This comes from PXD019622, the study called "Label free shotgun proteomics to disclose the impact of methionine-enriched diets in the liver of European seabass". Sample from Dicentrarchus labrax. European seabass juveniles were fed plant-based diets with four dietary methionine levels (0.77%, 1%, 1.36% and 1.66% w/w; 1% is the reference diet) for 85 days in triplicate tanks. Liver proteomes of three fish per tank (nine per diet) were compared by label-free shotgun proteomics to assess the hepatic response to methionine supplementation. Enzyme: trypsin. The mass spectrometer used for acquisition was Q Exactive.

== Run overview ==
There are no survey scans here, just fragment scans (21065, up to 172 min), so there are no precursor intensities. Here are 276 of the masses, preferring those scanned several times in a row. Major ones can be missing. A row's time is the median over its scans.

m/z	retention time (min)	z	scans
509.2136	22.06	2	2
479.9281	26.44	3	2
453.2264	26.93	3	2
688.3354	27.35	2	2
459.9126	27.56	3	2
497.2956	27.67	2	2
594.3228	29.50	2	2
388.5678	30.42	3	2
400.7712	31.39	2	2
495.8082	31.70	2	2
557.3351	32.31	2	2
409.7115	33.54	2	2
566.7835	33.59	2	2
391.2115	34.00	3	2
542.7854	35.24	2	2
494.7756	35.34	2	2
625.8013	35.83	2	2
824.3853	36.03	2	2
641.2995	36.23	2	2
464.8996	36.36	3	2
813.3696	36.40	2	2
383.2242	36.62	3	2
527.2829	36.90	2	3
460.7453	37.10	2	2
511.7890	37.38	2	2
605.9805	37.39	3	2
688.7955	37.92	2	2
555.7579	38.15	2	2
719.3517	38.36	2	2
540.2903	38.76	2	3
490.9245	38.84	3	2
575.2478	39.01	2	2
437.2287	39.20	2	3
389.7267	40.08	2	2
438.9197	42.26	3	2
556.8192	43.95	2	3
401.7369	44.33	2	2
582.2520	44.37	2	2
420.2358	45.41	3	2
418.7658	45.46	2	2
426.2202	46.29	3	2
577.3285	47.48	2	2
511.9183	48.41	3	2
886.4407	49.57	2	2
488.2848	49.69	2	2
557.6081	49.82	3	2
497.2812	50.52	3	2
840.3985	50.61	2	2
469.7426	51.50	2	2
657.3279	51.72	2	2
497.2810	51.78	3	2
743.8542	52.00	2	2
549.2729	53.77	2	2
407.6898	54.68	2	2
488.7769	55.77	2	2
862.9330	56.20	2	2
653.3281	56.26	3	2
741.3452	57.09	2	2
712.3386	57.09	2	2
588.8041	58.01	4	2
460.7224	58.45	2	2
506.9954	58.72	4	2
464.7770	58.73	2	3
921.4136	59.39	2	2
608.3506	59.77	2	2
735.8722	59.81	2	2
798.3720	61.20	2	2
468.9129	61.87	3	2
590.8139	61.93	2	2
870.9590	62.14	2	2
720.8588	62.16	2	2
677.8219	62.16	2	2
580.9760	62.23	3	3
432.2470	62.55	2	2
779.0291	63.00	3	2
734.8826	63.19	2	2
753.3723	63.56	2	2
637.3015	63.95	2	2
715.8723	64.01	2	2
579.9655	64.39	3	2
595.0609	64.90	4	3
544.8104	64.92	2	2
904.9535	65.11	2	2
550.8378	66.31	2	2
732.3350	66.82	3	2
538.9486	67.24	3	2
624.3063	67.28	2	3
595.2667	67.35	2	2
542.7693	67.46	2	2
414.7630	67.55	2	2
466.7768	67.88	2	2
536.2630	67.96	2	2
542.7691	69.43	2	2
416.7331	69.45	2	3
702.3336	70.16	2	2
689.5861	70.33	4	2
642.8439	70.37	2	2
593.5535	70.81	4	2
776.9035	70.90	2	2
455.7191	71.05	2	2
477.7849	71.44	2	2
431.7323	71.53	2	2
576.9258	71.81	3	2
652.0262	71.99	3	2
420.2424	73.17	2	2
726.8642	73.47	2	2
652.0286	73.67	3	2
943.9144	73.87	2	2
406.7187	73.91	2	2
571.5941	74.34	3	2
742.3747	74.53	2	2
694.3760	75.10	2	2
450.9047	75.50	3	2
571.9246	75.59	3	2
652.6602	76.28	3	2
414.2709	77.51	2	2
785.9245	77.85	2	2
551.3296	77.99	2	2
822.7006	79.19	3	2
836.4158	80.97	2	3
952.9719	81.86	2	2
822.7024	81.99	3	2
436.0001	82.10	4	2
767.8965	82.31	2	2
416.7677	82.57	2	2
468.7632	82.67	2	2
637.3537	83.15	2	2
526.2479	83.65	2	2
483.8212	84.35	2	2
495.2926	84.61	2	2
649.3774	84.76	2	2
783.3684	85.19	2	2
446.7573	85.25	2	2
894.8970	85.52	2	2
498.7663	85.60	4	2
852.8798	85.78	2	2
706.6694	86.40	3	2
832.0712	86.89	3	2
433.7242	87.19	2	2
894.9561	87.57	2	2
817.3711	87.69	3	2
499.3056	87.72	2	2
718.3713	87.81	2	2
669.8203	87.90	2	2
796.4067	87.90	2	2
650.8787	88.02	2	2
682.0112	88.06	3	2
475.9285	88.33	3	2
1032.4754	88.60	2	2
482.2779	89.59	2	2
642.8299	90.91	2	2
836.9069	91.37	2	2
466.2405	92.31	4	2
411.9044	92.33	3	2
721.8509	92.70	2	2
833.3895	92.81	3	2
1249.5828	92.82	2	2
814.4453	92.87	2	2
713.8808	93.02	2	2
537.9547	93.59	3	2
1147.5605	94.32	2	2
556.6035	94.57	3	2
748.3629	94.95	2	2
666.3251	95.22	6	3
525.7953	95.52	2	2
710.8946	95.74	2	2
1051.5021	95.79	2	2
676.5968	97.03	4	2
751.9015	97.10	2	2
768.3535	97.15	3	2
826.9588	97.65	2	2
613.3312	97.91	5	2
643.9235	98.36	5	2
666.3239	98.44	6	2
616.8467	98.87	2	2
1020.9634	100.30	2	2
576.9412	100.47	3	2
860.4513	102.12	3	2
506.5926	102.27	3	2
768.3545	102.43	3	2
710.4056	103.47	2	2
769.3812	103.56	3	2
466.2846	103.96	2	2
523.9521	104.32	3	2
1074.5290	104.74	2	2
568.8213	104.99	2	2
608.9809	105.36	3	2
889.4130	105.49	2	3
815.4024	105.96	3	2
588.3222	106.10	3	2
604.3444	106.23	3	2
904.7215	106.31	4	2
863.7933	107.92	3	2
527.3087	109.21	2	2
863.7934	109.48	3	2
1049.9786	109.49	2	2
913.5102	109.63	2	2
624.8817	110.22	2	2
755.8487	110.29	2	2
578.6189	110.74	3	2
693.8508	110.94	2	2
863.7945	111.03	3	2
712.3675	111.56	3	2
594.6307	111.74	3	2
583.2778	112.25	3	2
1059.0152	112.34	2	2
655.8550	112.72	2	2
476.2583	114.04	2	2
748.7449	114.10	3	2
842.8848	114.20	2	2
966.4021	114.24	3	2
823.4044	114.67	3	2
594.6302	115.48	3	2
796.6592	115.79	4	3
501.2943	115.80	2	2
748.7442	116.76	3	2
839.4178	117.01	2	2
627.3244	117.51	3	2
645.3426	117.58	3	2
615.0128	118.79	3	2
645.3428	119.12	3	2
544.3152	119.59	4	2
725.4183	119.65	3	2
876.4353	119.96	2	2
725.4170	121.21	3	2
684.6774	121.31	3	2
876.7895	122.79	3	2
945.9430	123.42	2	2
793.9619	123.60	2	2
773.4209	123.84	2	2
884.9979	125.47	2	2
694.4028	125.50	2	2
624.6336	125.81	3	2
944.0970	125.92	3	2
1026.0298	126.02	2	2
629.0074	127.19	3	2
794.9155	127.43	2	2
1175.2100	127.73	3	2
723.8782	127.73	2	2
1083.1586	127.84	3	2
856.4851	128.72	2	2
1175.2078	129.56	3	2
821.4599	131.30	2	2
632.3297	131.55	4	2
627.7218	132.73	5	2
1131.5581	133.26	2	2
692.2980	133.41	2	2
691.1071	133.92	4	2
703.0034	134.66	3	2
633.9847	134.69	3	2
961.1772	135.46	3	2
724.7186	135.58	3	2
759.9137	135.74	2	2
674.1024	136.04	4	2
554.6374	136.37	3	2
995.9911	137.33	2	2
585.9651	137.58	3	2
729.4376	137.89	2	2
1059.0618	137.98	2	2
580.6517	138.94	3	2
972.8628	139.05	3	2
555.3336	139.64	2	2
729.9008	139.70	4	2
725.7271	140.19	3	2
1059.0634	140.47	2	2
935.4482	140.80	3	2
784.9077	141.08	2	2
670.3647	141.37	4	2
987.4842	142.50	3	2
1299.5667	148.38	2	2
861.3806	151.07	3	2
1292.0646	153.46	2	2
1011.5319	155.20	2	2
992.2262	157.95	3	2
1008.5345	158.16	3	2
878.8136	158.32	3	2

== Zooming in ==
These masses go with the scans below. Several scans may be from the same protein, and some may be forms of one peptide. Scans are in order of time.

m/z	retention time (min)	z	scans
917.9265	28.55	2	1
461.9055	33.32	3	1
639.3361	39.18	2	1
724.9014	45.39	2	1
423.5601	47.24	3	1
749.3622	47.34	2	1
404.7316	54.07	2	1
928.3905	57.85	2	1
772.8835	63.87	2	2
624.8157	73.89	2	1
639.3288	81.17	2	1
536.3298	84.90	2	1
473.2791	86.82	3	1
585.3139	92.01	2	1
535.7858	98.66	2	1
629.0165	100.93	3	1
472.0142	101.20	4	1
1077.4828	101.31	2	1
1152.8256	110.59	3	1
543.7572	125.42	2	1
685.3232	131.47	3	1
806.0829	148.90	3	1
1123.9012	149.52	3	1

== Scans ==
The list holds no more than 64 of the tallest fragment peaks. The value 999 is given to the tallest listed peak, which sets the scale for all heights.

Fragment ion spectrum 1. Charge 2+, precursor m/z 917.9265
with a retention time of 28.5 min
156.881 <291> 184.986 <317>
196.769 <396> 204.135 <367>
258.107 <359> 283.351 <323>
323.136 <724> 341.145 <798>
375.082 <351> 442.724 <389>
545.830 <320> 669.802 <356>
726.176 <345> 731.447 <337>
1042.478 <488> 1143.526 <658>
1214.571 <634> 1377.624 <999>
Fragment annotation:
204.14: y2
1042.48: y10
1143.53: y11
1214.57: y12
1377.62: y13
258.11: b3
341.15: b4-H2O
Putative peptide: EGATVYATGTHAEVEDGK - 90%
Protein: Pyrroline-5-carboxylate reductase (pycr1b, A0A8C4GR59)

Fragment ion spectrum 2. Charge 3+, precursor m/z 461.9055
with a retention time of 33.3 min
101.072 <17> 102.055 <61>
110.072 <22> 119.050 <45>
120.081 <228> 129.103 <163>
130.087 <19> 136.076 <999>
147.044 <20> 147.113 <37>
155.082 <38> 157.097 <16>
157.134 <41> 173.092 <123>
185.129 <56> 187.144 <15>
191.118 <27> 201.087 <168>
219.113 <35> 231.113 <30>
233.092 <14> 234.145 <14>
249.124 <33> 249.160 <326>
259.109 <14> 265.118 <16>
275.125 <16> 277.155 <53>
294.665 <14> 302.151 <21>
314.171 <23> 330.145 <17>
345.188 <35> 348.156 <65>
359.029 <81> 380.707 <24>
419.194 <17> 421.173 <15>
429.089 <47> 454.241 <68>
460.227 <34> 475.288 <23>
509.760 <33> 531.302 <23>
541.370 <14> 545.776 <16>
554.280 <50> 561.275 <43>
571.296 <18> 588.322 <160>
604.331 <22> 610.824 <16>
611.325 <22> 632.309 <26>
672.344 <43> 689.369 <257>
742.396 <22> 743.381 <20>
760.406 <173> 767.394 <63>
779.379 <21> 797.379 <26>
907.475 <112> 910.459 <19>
Fragment annotation:
147.11: y1
531.30: y4
588.32: y5
294.67: y5++
689.37: y6
345.19: y6++
760.41: y7
380.71: y7++
907.48: y8
454.24: y8++
554.28: y10++
610.82: y11++
277.16: b2
129.10: y1-H2O
130.09: y1-NH3
571.30: y5-NH3
672.34: y6-NH3
742.40: y7-H2O
743.38: y7-NH3
509.76: y9-H2O++
249.16: a2
155.08: int AT-H2O
157.13: int LA-CO
173.09: int AT
185.13: int LA
191.12: int FA-CO
201.09: int AE
219.11: int FA
314.17: int LAE
330.15: int AEF-H2O
348.16: int AEF
419.19: int AEFA
102.06: imm. E
120.08: imm. F
136.08: imm. Y
611.33: y11++ iso1
Putative peptide: YLAEFATGNNRK - 99%
Protein: 14-3-3 protein epsilon (ywhae1, A0A8P4GQE6)

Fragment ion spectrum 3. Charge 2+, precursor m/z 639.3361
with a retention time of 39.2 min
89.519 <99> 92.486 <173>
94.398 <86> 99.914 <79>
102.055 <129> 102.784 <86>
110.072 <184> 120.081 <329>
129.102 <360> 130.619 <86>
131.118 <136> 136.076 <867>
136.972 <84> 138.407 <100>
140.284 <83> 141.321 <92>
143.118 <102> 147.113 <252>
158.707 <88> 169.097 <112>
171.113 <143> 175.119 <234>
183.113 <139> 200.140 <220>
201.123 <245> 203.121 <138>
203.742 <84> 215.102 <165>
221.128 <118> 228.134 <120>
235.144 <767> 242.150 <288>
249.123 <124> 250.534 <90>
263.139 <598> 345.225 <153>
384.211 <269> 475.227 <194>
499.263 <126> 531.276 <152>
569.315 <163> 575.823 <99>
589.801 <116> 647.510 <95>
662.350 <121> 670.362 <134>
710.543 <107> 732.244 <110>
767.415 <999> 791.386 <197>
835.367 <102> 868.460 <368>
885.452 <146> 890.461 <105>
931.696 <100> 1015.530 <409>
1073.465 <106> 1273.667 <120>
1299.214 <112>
Fragment annotation:
175.12: y1
345.23: y3
569.32: y5
670.36: y6
767.42: y7
384.21: y7++
868.46: y8
1015.53: y9
589.80: y10++
263.14: b2
499.26: y9-H2O++
235.14: a2
143.12: int GL-CO
171.11: int GL
221.13: int FT-CO
249.12: int FT
110.07: imm. H
120.08: imm. F
136.08: imm. Y
Putative peptide: VYFTPTHSGLR - 99%
Protein: protein-glutamine gamma-glutamyltransferase (TGM2, E6ZFH4)

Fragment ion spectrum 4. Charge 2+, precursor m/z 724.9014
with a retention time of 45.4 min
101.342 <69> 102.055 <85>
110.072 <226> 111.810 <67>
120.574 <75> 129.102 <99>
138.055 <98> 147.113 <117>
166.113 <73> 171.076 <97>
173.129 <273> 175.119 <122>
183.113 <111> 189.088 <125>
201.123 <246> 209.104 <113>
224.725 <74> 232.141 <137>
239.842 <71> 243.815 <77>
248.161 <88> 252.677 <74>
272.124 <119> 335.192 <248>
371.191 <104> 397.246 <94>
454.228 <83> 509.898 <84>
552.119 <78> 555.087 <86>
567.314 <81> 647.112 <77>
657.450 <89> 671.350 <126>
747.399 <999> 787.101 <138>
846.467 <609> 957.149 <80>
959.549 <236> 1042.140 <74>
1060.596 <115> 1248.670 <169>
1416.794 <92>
Fragment annotation:
147.11: y1
248.16: y2
335.19: y3
747.40: y7
846.47: y8
959.55: y9
1060.60: y10
1248.67: y12
201.12: b2
129.10: y1-H2O
183.11: b2-H2O
371.19: b4-H2O
173.13: a2
171.08: int TS-H2O
189.09: int TS
Putative peptide: VTSTTLVGQNISTK - 99%
Protein: protein-glutamine gamma-glutamyltransferase (TGM2, E6ZFH4)

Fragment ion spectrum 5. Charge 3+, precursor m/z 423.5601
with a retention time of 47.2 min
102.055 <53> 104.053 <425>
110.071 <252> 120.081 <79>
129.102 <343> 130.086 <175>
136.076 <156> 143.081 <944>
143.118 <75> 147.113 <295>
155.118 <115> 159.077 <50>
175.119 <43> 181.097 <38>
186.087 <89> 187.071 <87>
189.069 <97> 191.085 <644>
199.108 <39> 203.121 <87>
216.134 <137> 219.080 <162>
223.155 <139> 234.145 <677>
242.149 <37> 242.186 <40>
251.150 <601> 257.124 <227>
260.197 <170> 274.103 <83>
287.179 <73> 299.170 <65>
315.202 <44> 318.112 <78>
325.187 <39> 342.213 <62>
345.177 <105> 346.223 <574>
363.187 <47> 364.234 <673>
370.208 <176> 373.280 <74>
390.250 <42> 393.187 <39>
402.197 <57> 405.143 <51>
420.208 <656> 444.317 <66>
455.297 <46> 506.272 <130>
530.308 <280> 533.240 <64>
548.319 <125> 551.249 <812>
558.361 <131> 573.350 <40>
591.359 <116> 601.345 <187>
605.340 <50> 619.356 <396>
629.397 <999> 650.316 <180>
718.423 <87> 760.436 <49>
Fragment annotation:
147.11: y1
234.15: y2
363.19: y3
420.21: y4
551.25: y5
650.32: y6
251.15: b2
364.23: b3
548.32: b5
619.36: b6
718.42: b7
129.10: y1-H2O
130.09: y1-NH3
216.13: y2-H2O
345.18: y3-H2O
402.20: y4-H2O
533.24: y5-H2O
346.22: b3-H2O
530.31: b5-H2O
601.35: b6-H2O
223.16: a2
591.36: a6
159.08: int SA
187.07: int GE
189.07: int MG
274.10: int GES
318.11: int MGE
405.14: int MGES
102.06: imm. E
104.05: imm. M
110.07: imm. H
Putative peptide: HLLPSAVMGESK - 99%
Protein: 14-3-3 protein epsilon (ywhae1, A0A8P4GQE6)
Further peaks fit a co-eluting peptide: SMANALLK, 2+, precursor 424.24. Ions: b2 219.08, y2 260.20, y3 373.28, y4 444.32, y5 558.36, y6 629.40, y7 760.44

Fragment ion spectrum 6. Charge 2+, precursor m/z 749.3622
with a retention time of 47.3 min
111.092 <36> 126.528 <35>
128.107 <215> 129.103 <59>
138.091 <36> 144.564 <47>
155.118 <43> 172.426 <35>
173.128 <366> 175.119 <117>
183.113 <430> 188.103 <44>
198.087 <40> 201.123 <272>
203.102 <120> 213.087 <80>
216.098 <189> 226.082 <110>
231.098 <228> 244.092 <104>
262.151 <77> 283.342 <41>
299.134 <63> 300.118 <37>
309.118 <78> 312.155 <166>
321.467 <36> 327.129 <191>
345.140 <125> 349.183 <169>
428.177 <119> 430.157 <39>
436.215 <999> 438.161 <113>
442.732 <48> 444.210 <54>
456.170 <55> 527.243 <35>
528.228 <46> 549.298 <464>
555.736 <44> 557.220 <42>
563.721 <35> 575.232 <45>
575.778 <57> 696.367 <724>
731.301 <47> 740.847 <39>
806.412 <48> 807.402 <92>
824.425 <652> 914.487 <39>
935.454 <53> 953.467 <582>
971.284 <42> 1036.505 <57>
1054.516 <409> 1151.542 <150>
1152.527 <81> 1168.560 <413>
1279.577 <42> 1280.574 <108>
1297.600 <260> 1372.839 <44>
Fragment annotation:
175.12: y1
262.15: y2
349.18: y3
436.22: y4
549.30: y5
696.37: y6
824.43: y7
953.47: y8
1054.52: y9
1168.56: y10
1297.60: y11
201.12: b2
444.21: b4
806.41: y7-H2O
807.40: y7-NH3
935.45: y8-H2O
1036.51: y9-H2O
1151.54: y10-NH3
575.78: y10-H2O++
1280.57: y11-NH3
183.11: b2-H2O
312.16: b3-H2O
527.24: b5-H2O
528.23: b5-NH3
173.13: a2
740.85: parent-NH3++
188.10: int NT-CO
198.09: int NT-H2O
203.10: int TE-CO
213.09: int TE-H2O
216.10: int NT
226.08: int EN-H2O
231.10: int TE
244.09: int EN
327.13: int TEN-H2O
345.14: int TEN
Putative peptide: VTENTEQFISSSR - 99%
Protein: trypsin (A0A8P4K5A2)

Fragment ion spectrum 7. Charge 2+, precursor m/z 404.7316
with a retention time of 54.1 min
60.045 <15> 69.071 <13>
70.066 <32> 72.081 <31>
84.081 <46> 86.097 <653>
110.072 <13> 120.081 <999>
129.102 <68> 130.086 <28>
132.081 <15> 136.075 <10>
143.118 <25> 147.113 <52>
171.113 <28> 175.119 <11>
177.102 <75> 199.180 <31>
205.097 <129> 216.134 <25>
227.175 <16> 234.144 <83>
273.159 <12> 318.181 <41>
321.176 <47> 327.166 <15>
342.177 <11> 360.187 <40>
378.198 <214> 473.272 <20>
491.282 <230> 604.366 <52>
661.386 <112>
Fragment annotation:
147.11: y1
234.14: y2
321.18: y3
378.20: y4
491.28: y5
604.37: y6
661.39: y7
205.10: b2
318.18: b3
129.10: y1-H2O
130.09: y1-NH3
216.13: y2-H2O
360.19: y4-H2O
473.27: y5-H2O
177.10: a2
143.12: int GI-CO
171.11: int GI
199.18: int IL-CO
227.18: int IL
60.05: imm. S
84.08: imm. K-NH3
86.10: imm. L/I
120.08: imm. F
Putative peptide: FGILGSSK - 99%
Protein: Phospholipid/glycerol acyltransferase domain-containing protein (agpat3, A0A8P4G089)

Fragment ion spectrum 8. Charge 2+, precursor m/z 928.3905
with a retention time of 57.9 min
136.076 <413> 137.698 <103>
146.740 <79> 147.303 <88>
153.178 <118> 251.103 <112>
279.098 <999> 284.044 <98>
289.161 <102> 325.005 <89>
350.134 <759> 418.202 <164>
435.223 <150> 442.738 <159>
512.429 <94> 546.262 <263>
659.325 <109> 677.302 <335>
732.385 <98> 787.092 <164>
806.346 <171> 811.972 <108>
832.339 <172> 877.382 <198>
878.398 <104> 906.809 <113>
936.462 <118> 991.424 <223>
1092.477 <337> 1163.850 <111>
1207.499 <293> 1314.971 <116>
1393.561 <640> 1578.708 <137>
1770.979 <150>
Fragment annotation:
289.16: y2
418.20: y3
546.26: y5
677.30: y6
806.35: y7
877.38: y8
991.42: y9
1092.48: y10
1207.50: y11
1393.56: y13
279.10: b2
350.13: b3
251.10: a2
136.08: imm. Y
Putative peptide: YDALGEDTNAEMGAENR - 99%
Protein: Nucleolar protein 58 (nop58, A0A8C4H7H3)

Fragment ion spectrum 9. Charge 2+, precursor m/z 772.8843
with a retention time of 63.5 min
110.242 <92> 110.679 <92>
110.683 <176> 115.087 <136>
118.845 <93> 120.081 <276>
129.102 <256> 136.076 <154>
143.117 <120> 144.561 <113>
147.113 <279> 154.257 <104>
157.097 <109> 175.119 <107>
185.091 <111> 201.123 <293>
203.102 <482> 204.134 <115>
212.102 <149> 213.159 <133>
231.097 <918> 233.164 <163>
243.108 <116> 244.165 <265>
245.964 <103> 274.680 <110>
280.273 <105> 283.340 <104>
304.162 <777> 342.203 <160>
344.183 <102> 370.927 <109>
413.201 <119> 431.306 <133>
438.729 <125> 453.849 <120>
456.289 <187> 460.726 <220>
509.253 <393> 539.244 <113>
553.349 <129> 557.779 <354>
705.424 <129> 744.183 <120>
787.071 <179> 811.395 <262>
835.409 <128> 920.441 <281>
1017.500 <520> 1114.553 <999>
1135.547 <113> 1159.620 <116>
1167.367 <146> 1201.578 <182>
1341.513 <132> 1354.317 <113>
Fragment annotation:
175.12: y1
304.16: y2
920.44: y7
460.73: y7++
1017.50: y8
509.25: y8++
1114.55: y9
557.78: y9++
1201.58: y10
231.10: b2
344.18: b3
413.20: b4-H2O
203.10: a2
157.10: int SP-CO
185.09: int SP
201.12: int LS
136.08: imm. Y
Putative peptide: TELSPPPQYIDER - 99%
Protein: threonine--tRNA ligase (A0A8C4H8M9)

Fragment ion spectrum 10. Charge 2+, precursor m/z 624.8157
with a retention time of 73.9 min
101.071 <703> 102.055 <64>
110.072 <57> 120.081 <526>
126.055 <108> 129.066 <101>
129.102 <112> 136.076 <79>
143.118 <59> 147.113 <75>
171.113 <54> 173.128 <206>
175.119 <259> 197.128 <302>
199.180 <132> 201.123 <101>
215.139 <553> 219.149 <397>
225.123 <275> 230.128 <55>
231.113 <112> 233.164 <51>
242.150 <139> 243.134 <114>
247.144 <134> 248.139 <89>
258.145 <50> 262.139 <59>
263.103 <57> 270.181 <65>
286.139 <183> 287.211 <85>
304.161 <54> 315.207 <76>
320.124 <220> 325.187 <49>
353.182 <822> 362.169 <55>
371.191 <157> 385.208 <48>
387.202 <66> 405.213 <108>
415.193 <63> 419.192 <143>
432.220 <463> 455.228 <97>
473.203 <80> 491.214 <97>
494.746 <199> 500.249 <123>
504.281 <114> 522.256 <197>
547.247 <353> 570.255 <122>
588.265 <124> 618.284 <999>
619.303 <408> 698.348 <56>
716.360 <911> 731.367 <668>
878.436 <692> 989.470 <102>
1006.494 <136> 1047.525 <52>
Fragment annotation:
175.12: y1
304.16: y2
432.22: y3
547.25: y4
618.28: y5
731.37: y6
878.44: y7
1006.49: y8
243.13: b2
371.19: b3
415.19: y3-NH3
989.47: y8-NH3
494.75: y8-H2O++
225.12: b2-H2O
353.18: b3-H2O
500.25: b4-H2O
102.06: a1
215.14: a2
242.15: int LQ
101.07: imm. Q
120.08: imm. F
Putative peptide: ELQFLADQER - 99%
Protein: Pyrroline-5-carboxylate reductase (pycr1b, A0A8C4GR59)

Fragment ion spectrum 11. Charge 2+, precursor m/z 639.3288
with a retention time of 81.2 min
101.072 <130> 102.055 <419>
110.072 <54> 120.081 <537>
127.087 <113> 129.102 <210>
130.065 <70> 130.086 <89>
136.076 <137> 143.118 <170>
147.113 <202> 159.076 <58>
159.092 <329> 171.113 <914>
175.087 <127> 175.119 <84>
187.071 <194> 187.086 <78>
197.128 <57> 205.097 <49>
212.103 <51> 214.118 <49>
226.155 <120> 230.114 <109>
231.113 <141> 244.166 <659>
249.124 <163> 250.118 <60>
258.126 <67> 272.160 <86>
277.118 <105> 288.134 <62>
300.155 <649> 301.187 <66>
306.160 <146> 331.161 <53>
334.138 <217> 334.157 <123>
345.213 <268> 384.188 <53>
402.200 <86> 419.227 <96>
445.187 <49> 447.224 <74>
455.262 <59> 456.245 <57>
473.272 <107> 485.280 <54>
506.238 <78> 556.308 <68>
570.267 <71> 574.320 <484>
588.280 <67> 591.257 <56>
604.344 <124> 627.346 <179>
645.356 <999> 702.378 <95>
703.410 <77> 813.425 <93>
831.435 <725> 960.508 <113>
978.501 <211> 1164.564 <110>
Fragment annotation:
147.11: y1
244.17: y2
345.21: y3
473.27: y4
574.32: y5
645.36: y6
831.44: y7
978.50: y8
1164.56: y10
171.11: b2
300.16: b3
447.22: b4
129.10: y1-H2O
130.09: y1-NH3
226.16: y2-H2O
455.26: y4-H2O
456.25: y4-NH3
556.31: y5-H2O
627.35: y6-H2O
813.43: y7-H2O
143.12: a2
272.16: a3
419.23: a4
159.08: int GE-CO
187.07: int GE
212.10: int TQ-H2O
230.11: int TQ
249.12: int EF-CO
258.13: int WA
277.12: int EF
306.16: int FW-CO
331.16: int TQT
334.14: int GEF
334.16: int FW
402.20: int ATQT
506.24: int FWAT
101.07: imm. Q
102.06: imm. E
120.08: imm. F
159.09: imm. W
Putative peptide: LGEFWATQTPK - 99%
Protein: High mobility group protein B2 (A0A8P4G850)

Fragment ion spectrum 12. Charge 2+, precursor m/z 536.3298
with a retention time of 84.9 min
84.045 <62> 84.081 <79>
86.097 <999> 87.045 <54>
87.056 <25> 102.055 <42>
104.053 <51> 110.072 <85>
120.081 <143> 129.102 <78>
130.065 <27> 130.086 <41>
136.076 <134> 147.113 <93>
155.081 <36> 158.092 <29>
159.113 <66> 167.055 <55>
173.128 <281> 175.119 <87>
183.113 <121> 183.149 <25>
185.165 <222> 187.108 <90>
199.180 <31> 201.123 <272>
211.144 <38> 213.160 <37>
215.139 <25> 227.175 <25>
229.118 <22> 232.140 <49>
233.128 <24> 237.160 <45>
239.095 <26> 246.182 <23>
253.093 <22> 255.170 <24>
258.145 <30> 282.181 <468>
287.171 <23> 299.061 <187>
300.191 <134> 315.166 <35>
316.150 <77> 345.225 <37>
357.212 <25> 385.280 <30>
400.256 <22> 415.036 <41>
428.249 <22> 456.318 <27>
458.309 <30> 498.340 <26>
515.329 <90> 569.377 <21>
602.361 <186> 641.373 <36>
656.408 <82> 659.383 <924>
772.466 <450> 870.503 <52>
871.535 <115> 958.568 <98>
Fragment annotation:
175.12: y1
232.14: y2
345.23: y3
458.31: y4
515.33: y5
602.36: y6
659.38: y7
772.47: y8
871.54: y9
958.57: y10
201.12: b2
300.19: b3
158.09: y1-NH3
641.37: y7-H2O
183.11: b2-H2O
282.18: b3-H2O
173.13: a2
159.11: int SV-CO
185.17: int VI-CO
187.11: int SV
199.18: int LI-CO
213.16: int VI
227.18: int LI
258.15: int IGS
315.17: int IGSG
357.21: int SVIG
86.10: imm. L/I
Putative peptide: ISVIGSGLIGR - 99%
Protein: Crystallin, lambda 1 (cryl1, A0A8C4EZ84)

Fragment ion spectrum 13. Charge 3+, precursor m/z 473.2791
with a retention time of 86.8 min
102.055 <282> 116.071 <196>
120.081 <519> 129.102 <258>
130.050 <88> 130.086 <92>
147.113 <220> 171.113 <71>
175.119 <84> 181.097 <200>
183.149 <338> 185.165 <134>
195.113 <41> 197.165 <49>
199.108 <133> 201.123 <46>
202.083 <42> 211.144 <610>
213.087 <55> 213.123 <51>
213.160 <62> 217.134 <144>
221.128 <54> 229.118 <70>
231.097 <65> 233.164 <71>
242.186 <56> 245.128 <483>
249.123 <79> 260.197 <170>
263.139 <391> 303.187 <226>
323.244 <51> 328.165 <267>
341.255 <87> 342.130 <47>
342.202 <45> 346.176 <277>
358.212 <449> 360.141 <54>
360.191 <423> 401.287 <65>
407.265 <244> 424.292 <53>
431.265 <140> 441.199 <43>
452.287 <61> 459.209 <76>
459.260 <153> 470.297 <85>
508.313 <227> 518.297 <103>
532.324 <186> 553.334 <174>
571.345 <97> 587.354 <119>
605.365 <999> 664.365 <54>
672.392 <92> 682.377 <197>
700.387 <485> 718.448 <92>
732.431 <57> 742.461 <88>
Fragment annotation:
147.11: y1
260.20: y2
407.27: y3
508.31: y4
605.37: y5
303.19: y5++
718.45: y6
242.19: b2
341.26: b3
470.30: b4
571.35: b5
700.39: b6
129.10: y1-H2O
130.09: y1-NH3
587.35: y5-H2O
323.24: b3-H2O
452.29: b4-H2O
553.33: b5-H2O
682.38: b6-H2O
672.39: a6
328.17: int PTF-H2O
342.13: int ETE-H2O
342.20: int LVE
346.18: int PTF
360.14: int ETE
459.21: int VETE
459.26: int LPTF
102.06: imm. E
120.08: imm. F
Putative peptide: KLVETELPTFLK - 90%
Protein: Protein S100 (LOC127367297, A0A8C4GRM1)

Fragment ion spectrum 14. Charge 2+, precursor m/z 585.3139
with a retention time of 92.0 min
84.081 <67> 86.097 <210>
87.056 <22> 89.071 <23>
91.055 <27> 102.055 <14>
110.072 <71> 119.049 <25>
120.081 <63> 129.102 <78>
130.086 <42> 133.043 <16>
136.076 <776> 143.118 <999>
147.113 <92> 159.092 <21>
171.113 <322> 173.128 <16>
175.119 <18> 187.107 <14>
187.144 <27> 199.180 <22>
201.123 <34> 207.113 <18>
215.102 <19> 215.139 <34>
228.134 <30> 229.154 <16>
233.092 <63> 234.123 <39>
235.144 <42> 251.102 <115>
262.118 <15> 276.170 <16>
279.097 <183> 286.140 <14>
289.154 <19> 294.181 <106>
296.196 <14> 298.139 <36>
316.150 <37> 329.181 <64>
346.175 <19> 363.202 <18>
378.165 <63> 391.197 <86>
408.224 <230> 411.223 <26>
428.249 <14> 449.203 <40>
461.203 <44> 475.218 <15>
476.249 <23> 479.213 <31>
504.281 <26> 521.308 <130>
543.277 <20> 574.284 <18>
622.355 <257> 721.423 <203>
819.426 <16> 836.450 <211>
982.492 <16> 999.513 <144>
Fragment annotation:
147.11: y1
294.18: y2
408.22: y3
521.31: y4
622.36: y5
721.42: y6
836.45: y7
999.51: y8
171.11: b2
449.20: b4
129.10: y1-H2O
130.09: y1-NH3
276.17: y2-H2O
391.20: y3-NH3
504.28: y4-NH3
819.43: y7-NH3
982.49: y8-NH3
143.12: a2
173.13: int VT-CO
187.11: int DV-CO
187.14: int TL-CO
201.12: int VT
215.10: int DV
215.14: int TL
228.13: int LN
234.12: int NF-CO
251.10: int YD-CO
262.12: int NF
279.10: int YD
298.14: int DVT-H2O
316.15: int DVT
329.18: int TLN
378.17: int VYD
428.25: int VTLN
476.25: int TLNF
479.21: int YDVT
84.08: imm. K-NH3
86.10: imm. L/I
87.06: imm. N
120.08: imm. F
136.08: imm. Y
Putative peptide: AVYDVTLNFK - 99%
Protein: Phospholipid/glycerol acyltransferase domain-containing protein (agpat3, A0A8P4G089)

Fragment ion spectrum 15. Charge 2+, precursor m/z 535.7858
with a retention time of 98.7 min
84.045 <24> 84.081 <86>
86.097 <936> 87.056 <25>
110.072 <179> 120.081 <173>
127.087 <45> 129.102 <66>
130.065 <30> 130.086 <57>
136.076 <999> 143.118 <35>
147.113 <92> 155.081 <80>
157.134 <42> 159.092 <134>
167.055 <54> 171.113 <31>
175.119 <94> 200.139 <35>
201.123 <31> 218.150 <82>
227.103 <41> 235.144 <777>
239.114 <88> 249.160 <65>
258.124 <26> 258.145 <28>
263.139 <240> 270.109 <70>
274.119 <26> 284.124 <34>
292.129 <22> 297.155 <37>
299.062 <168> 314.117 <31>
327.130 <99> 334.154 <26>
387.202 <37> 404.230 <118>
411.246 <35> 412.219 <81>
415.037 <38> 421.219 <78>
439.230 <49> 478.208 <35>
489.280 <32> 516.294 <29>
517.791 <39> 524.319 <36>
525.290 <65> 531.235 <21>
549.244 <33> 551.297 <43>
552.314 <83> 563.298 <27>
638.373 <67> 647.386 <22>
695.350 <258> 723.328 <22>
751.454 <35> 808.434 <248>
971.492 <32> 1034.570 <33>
Fragment annotation:
147.11: y1
218.15: y2
404.23: y3
551.30: y4
695.35: y6
808.43: y7
971.49: y8
263.14: b2
129.10: y1-H2O
130.09: y1-NH3
200.14: y2-H2O
201.12: y2-NH3
387.20: y3-NH3
235.14: a2
143.12: int LG-CO
171.11: int LG
258.12: int WA
258.15: int LGS
274.12: int GSF-H2O
292.13: int GSF
334.15: int FW
478.21: int GSFW
84.08: imm. K-NH3
86.10: imm. L/I
120.08: imm. F
136.08: imm. Y
159.09: imm. W
Putative peptide: VYLGSFWAK - 90%

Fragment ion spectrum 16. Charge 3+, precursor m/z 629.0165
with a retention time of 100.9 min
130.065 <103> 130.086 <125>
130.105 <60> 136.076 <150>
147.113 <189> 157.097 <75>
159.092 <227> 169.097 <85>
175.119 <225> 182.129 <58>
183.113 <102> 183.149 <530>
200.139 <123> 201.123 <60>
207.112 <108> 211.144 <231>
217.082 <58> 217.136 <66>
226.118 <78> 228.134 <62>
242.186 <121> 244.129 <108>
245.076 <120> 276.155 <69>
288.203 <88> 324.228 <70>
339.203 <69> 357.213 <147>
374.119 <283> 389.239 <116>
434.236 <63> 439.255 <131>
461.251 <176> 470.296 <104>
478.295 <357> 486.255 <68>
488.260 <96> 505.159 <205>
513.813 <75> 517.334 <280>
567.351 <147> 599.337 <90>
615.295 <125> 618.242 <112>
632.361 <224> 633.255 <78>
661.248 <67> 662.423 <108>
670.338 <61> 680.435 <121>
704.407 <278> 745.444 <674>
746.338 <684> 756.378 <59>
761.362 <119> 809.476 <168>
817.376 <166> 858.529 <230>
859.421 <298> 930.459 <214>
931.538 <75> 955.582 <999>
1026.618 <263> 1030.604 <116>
Fragment annotation:
147.11: y1
276.16: y2
389.24: y3
517.33: y4
632.36: y5
745.44: y6
858.53: y7
955.58: y8
478.30: y8++
1026.62: y9
513.81: y9++
242.19: b2
357.21: b3
486.26: b4
615.30: b5
746.34: b6
859.42: b7
930.46: b8
130.09: y1-NH3
339.20: b3-H2O
169.10: int AP
183.15: int PI-CO
211.14: int PI
217.08: int DE-CO
244.13: int KD
245.08: int DE
324.23: int PIL
374.12: int DEE
439.26: int PILD
470.30: int ILDK
505.16: int DEEM
567.35: int PILDK
680.44: int PILDKL
Putative peptide: LKDEEMIAPILDKLEK - 99%
Protein: Obg like ATPase 1 (A0A8C4EGE8)

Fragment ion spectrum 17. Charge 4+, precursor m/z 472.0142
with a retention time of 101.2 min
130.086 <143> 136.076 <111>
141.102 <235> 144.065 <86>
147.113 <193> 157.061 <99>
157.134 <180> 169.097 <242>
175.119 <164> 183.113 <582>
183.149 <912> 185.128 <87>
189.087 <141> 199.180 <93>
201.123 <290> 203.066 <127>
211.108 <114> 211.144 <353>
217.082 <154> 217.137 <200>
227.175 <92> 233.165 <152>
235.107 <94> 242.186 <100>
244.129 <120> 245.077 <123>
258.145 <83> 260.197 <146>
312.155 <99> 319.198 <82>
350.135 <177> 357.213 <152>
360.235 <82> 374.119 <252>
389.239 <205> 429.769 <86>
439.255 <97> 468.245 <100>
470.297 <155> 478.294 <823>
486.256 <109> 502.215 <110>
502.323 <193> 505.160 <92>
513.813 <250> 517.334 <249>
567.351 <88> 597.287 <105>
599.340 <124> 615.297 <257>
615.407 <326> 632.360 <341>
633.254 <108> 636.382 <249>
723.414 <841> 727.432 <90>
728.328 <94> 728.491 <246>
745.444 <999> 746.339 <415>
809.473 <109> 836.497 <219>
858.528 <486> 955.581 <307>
The same neutral mass as scan 16, in a different charge state and at about the same time. Shared peaks include that scan's y3, y4, y5, y6, y7, y8, y8++ and y9++.
Fragment annotation:
147.11: y1
389.24: y3
517.33: y4
632.36: y5
745.44: y6
858.53: y7
429.77: y7++
955.58: y8
478.29: y8++
319.20: y8+++
513.81: y9++
242.19: b2
357.21: b3
486.26: b4
615.30: b5
746.34: b6
130.09: y1-NH3
258.15: y2-H2O
727.43: y6-H2O
468.25: b4-H2O
597.29: b5-H2O
728.33: b6-H2O
141.10: int AP-CO
157.13: int IA-CO
169.10: int AP
183.15: int PI-CO
185.13: int IA
199.18: int IL-CO
211.14: int PI
217.08: int DE-CO
227.18: int IL
244.13: int KD
245.08: int DE
374.12: int DEE
439.26: int PILD
470.30: int ILDK
502.22: int KDEE
505.16: int DEEM
567.35: int PILDK
Putative peptide: LKDEEMIAPILDKLEK - 99%
Protein: Obg like ATPase 1 (A0A8C4EGE8)

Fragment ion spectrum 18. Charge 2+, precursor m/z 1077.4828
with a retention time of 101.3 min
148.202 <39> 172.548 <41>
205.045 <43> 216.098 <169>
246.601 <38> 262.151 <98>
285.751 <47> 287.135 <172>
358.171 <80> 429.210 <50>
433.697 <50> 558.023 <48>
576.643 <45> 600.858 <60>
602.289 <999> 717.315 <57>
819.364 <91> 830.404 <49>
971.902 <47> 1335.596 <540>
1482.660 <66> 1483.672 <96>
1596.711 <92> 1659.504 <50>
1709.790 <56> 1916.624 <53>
Fragment annotation:
262.15: y2
602.29: y5
717.32: y6
830.40: y7
1335.60: y11
1482.66: y12
1596.71: y13
216.10: b2
287.14: b3
358.17: b4
429.21: b5
819.36: b8
1483.67: y12 iso1
Putative peptide: SQAAAENFPFC[+57.0215]TIDPNESR - 99%
Protein: Obg like ATPase 1 (A0A8C4EGE8)

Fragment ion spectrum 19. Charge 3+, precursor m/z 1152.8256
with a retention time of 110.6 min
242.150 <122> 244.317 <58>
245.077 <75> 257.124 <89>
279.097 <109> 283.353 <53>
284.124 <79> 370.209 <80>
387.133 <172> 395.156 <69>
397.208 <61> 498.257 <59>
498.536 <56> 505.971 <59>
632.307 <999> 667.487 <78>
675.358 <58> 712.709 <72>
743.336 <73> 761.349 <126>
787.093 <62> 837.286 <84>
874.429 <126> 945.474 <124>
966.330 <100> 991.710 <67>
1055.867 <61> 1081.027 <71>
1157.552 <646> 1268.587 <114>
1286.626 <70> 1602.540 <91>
Fragment annotation:
632.31: y5
761.35: y6
874.43: y7
945.47: y8
1157.55: y10
279.10: b2
837.29: b8
966.33: b9
1602.54: b14
743.34: y6-H2O
1268.59: y11-NH3
242.15: int QL
245.08: int DE
257.12: int QQ
284.12: int PDA
370.21: int QLQ
387.13: int PEC[+57.0215]
397.21: int PDAL
Putative peptide: YDEEGGGEEDQDYDLSQLQQPDALEPEC[+57.0215]VK - 90%
Protein: Cadherin 2, type 1, N-cadherin (neuronal) (LOC127350795, A0A8C4F3W2)

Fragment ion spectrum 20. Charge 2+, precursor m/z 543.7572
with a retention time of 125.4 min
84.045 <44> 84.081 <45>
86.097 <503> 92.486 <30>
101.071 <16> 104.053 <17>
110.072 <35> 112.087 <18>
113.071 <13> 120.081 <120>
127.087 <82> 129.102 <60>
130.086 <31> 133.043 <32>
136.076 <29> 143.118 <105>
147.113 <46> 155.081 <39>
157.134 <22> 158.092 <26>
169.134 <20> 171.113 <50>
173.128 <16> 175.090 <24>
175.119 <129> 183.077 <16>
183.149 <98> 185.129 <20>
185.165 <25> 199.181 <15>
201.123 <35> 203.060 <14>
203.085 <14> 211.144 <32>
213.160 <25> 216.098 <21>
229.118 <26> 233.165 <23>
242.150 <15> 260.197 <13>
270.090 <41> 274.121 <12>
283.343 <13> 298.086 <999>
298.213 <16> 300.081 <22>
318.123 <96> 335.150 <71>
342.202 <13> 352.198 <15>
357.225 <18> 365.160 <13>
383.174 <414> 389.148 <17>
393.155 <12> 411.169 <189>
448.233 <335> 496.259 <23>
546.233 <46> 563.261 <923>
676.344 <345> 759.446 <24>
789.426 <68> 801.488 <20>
Fragment annotation:
175.12: y1
335.15: y2
448.23: y3
563.26: y4
676.34: y5
789.43: y6
298.09: b3
411.17: b4
158.09: y1-NH3
318.12: y2-NH3
546.23: y4-NH3
393.16: b4-H2O
270.09: a3
383.17: a4
127.09: int GP-CO
155.08: int GP
183.15: int PL-CO
201.12: int ID-CO
211.14: int PL
229.12: int ID
274.12: int LC[+57.0215]
342.20: int LID
389.15: int DLC[+57.0215]
86.10: imm. L/I
112.09: imm. R-NH3
133.04: imm. C(cam)
Putative peptide: C[+39.9949]GPLIDLC[+57.0215]R - 70%
Protein: threonine--tRNA ligase (A0A8C4H8M9), if the peptide is right

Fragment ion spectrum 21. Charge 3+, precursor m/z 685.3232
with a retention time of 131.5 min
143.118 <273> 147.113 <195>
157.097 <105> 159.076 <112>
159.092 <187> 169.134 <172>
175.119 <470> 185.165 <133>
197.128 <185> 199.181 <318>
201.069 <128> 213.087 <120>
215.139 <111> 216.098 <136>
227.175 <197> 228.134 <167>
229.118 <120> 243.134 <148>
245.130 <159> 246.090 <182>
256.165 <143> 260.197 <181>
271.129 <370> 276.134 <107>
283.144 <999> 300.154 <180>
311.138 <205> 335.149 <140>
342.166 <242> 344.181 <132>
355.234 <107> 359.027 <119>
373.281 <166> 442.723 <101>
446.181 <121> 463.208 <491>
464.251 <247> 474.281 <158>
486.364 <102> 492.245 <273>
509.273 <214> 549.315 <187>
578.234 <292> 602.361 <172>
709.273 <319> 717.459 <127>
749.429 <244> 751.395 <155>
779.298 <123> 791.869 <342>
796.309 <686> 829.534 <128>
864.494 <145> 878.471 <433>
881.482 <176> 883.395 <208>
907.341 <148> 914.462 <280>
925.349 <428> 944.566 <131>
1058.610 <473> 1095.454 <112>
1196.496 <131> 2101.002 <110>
Fragment annotation:
175.12: y1
335.15: y2
463.21: y3
578.23: y4
709.27: y5
796.31: y6
925.35: y7
1095.45: y9
1196.50: y10
227.18: b2
355.23: b3
446.18: y3-NH3
907.34: y7-H2O
199.18: a2
300.15: int GLE
Putative peptide: LLQFQDLTGLESMDQC[+57.0215]R - 90%
Protein: FAS-associated factor 2 (faf2, A0A8C4HVV3)
Further peaks fit a co-eluting peptide: FYNDLTEILLK, 2+, precursor 684.87. Ions: y1 147.11, y2 260.20, b2 311.14, y3 373.28, y4 486.36, y7 829.53, y8 944.57, y9 1058.61

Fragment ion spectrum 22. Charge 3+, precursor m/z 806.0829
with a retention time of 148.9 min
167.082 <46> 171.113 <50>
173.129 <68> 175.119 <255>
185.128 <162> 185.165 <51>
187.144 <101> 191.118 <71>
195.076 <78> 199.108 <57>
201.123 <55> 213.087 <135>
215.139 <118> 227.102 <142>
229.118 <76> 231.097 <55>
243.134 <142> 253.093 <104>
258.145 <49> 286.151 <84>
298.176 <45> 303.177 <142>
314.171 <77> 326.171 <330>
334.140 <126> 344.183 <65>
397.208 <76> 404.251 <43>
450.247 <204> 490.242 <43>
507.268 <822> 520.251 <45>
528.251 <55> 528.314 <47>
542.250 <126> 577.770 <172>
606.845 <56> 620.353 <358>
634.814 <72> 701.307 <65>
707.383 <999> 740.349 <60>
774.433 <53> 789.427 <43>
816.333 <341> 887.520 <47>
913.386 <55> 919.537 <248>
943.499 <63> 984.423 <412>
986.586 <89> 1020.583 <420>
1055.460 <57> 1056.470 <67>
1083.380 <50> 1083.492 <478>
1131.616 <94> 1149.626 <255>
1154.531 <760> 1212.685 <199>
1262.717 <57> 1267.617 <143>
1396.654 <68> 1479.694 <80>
Fragment annotation:
175.12: y1
303.18: y2
450.25: y3
507.27: y4
620.35: y5
707.38: y6
919.54: y8
1020.58: y9
1149.63: y10
1262.72: y11
334.14: b3
701.31: b6
816.33: b7
913.39: b8
984.42: b9
1083.49: b10
542.25: b10++
1154.53: b11
577.77: b11++
1267.62: b12
1396.65: b13
286.15: y2-NH3
490.24: y4-NH3
789.43: y7-NH3
1131.62: y10-H2O
1479.69: b14-H2O
740.35: b14-H2O++
191.12: a2
171.11: int AV
173.13: int SL-CO
185.13: int AL
187.14: int TL-CO
201.12: int SL
213.09: int DP
215.14: int TL
231.10: int ET
243.13: int LE
253.09: int HD
258.15: int SLG
314.17: int ALE
326.17: int LET-H2O
344.18: int LET
Putative peptide: AFDMVHDPAVALETLVSLGFQR - 99%
Protein: Copper homeostasis protein cutC homolog (cutc, A0A8C4ERN6)

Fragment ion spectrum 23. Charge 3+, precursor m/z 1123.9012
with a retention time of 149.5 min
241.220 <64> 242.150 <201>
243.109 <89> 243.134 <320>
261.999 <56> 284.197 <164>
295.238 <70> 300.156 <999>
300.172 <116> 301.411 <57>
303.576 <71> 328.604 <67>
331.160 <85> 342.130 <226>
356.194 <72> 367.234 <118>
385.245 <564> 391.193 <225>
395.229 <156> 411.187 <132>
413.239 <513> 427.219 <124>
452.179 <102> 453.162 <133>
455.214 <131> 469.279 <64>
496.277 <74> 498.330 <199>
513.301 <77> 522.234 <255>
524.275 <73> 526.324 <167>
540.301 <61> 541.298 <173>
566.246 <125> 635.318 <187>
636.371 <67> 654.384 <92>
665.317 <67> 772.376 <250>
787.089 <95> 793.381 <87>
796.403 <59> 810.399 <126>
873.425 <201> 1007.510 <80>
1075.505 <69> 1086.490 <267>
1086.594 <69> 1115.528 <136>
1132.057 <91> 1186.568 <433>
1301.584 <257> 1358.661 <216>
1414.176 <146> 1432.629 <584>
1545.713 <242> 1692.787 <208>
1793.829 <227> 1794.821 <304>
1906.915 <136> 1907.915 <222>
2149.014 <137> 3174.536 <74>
Fragment annotation:
391.19: y3
522.23: y4
635.32: y5
772.38: y6
873.43: y7
1115.53: y9
1186.57: y10
1301.58: y11
1432.63: y12
1545.71: y13
1692.79: y14
1793.83: y15
1906.92: y16
2149.01: y18
1358.66: y23++
243.13: b2
300.16: b3
413.24: b4
526.32: b5
654.38: b6
1414.18: y24-NH3++
395.23: b4-H2O
636.37: b6-H2O
385.25: a4
498.33: a5
242.15: int IQ
243.11: int NQ
284.20: int GLI
342.13: int PED
356.19: int INQ
455.21: int PEDL
469.28: int LINQ
1794.82: y15 iso1
1907.92: y16 iso1
Putative peptide: LEGLIQPEDLINQLTFIMDANQTHLMSER - 99%
Protein: FAS-associated factor 2 (faf2, A0A8C4HVV3)

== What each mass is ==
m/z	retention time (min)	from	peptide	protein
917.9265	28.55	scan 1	EGATVYATGTHAEVEDGK	pycr1b
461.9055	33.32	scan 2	YLAEFATGNNRK	ywhae1
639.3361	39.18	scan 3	VYFTPTHSGLR	TGM2
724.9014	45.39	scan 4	VTSTTLVGQNISTK	TGM2
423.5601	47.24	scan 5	HLLPSAVMGESK	ywhae1
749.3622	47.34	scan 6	VTENTEQFISSSR	trypsin (A0A8P4K5A2)
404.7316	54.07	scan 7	FGILGSSK	agpat3
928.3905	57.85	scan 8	YDALGEDTNAEMGAENR	nop58
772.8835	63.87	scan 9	TELSPPPQYIDER	threonine--tRNA ligase (A0A8C4H8M9)
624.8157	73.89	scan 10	ELQFLADQER	pycr1b
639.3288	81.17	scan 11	LGEFWATQTPK	High mobility group protein B2 (A0A8P4G850)
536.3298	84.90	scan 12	ISVIGSGLIGR	cryl1
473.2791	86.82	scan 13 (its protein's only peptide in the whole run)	KLVETELPTFLK	Protein S100 (A0A8C4GRM1) (rests on one peptide)
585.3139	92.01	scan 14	AVYDVTLNFK	agpat3
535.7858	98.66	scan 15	VYLGSFWAK	-
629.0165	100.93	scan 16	LKDEEMIAPILDKLEK	Obg like ATPase 1 (A0A8C4EGE8)
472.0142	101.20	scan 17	LKDEEMIAPILDKLEK	Obg like ATPase 1 (A0A8C4EGE8)
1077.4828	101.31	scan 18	SQAAAENFPFC[+57.0215]TIDPNESR	Obg like ATPase 1 (A0A8C4EGE8)
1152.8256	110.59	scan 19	YDEEGGGEEDQDYDLSQLQQPDALEPEC[+57.0215]VK	Cadherin 2, type 1, N-cadherin (neuronal) (A0A8C4F3W2)
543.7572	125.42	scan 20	C[+39.9949]GPLIDLC[+57.0215]R (uncertain)	threonine--tRNA ligase (A0A8C4H8M9), if the peptide is right
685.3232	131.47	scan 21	LLQFQDLTGLESMDQC[+57.0215]R	faf2
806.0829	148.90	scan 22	AFDMVHDPAVALETLVSLGFQR	cutc
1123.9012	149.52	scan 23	LEGLIQPEDLINQLTFIMDANQTHLMSER	faf2

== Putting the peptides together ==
- Scans 1 and 10: 2 peptides of Pyrroline-5-carboxylate reductase (pycr1b, A0A8C4GR59). These scans cover residues 144-161 and 281-290 of its 337 residues.
- Scans 2 and 5: 2 peptides of 14-3-3 protein epsilon (ywhae1, A0A8P4GQE6). These scans cover residues 107-118 and 131-142 of its 255 residues.
- Scans 3 and 4: 2 peptides of protein-glutamine gamma-glutamyltransferase (TGM2, E6ZFH4). These scans cover residues 308-321 and 546-556 of its 580 residues.
- Scans 7 and 14: 2 peptides of Phospholipid/glycerol acyltransferase domain-containing protein (agpat3, A0A8P4G089). These scans cover residues 112-119 and 224-233 of its 377 residues.
- Scans 16, 17 and 18: 2 peptides of Obg like ATPase 1 (A0A8C4EGE8). These scans cover residues 44-62 and 153-168 of its 369 residues.
- Scans 21 and 23: 2 peptides of FAS-associated factor 2 (faf2, A0A8C4HVV3). These scans cover residues 17-33 and 249-277 of its 445 residues.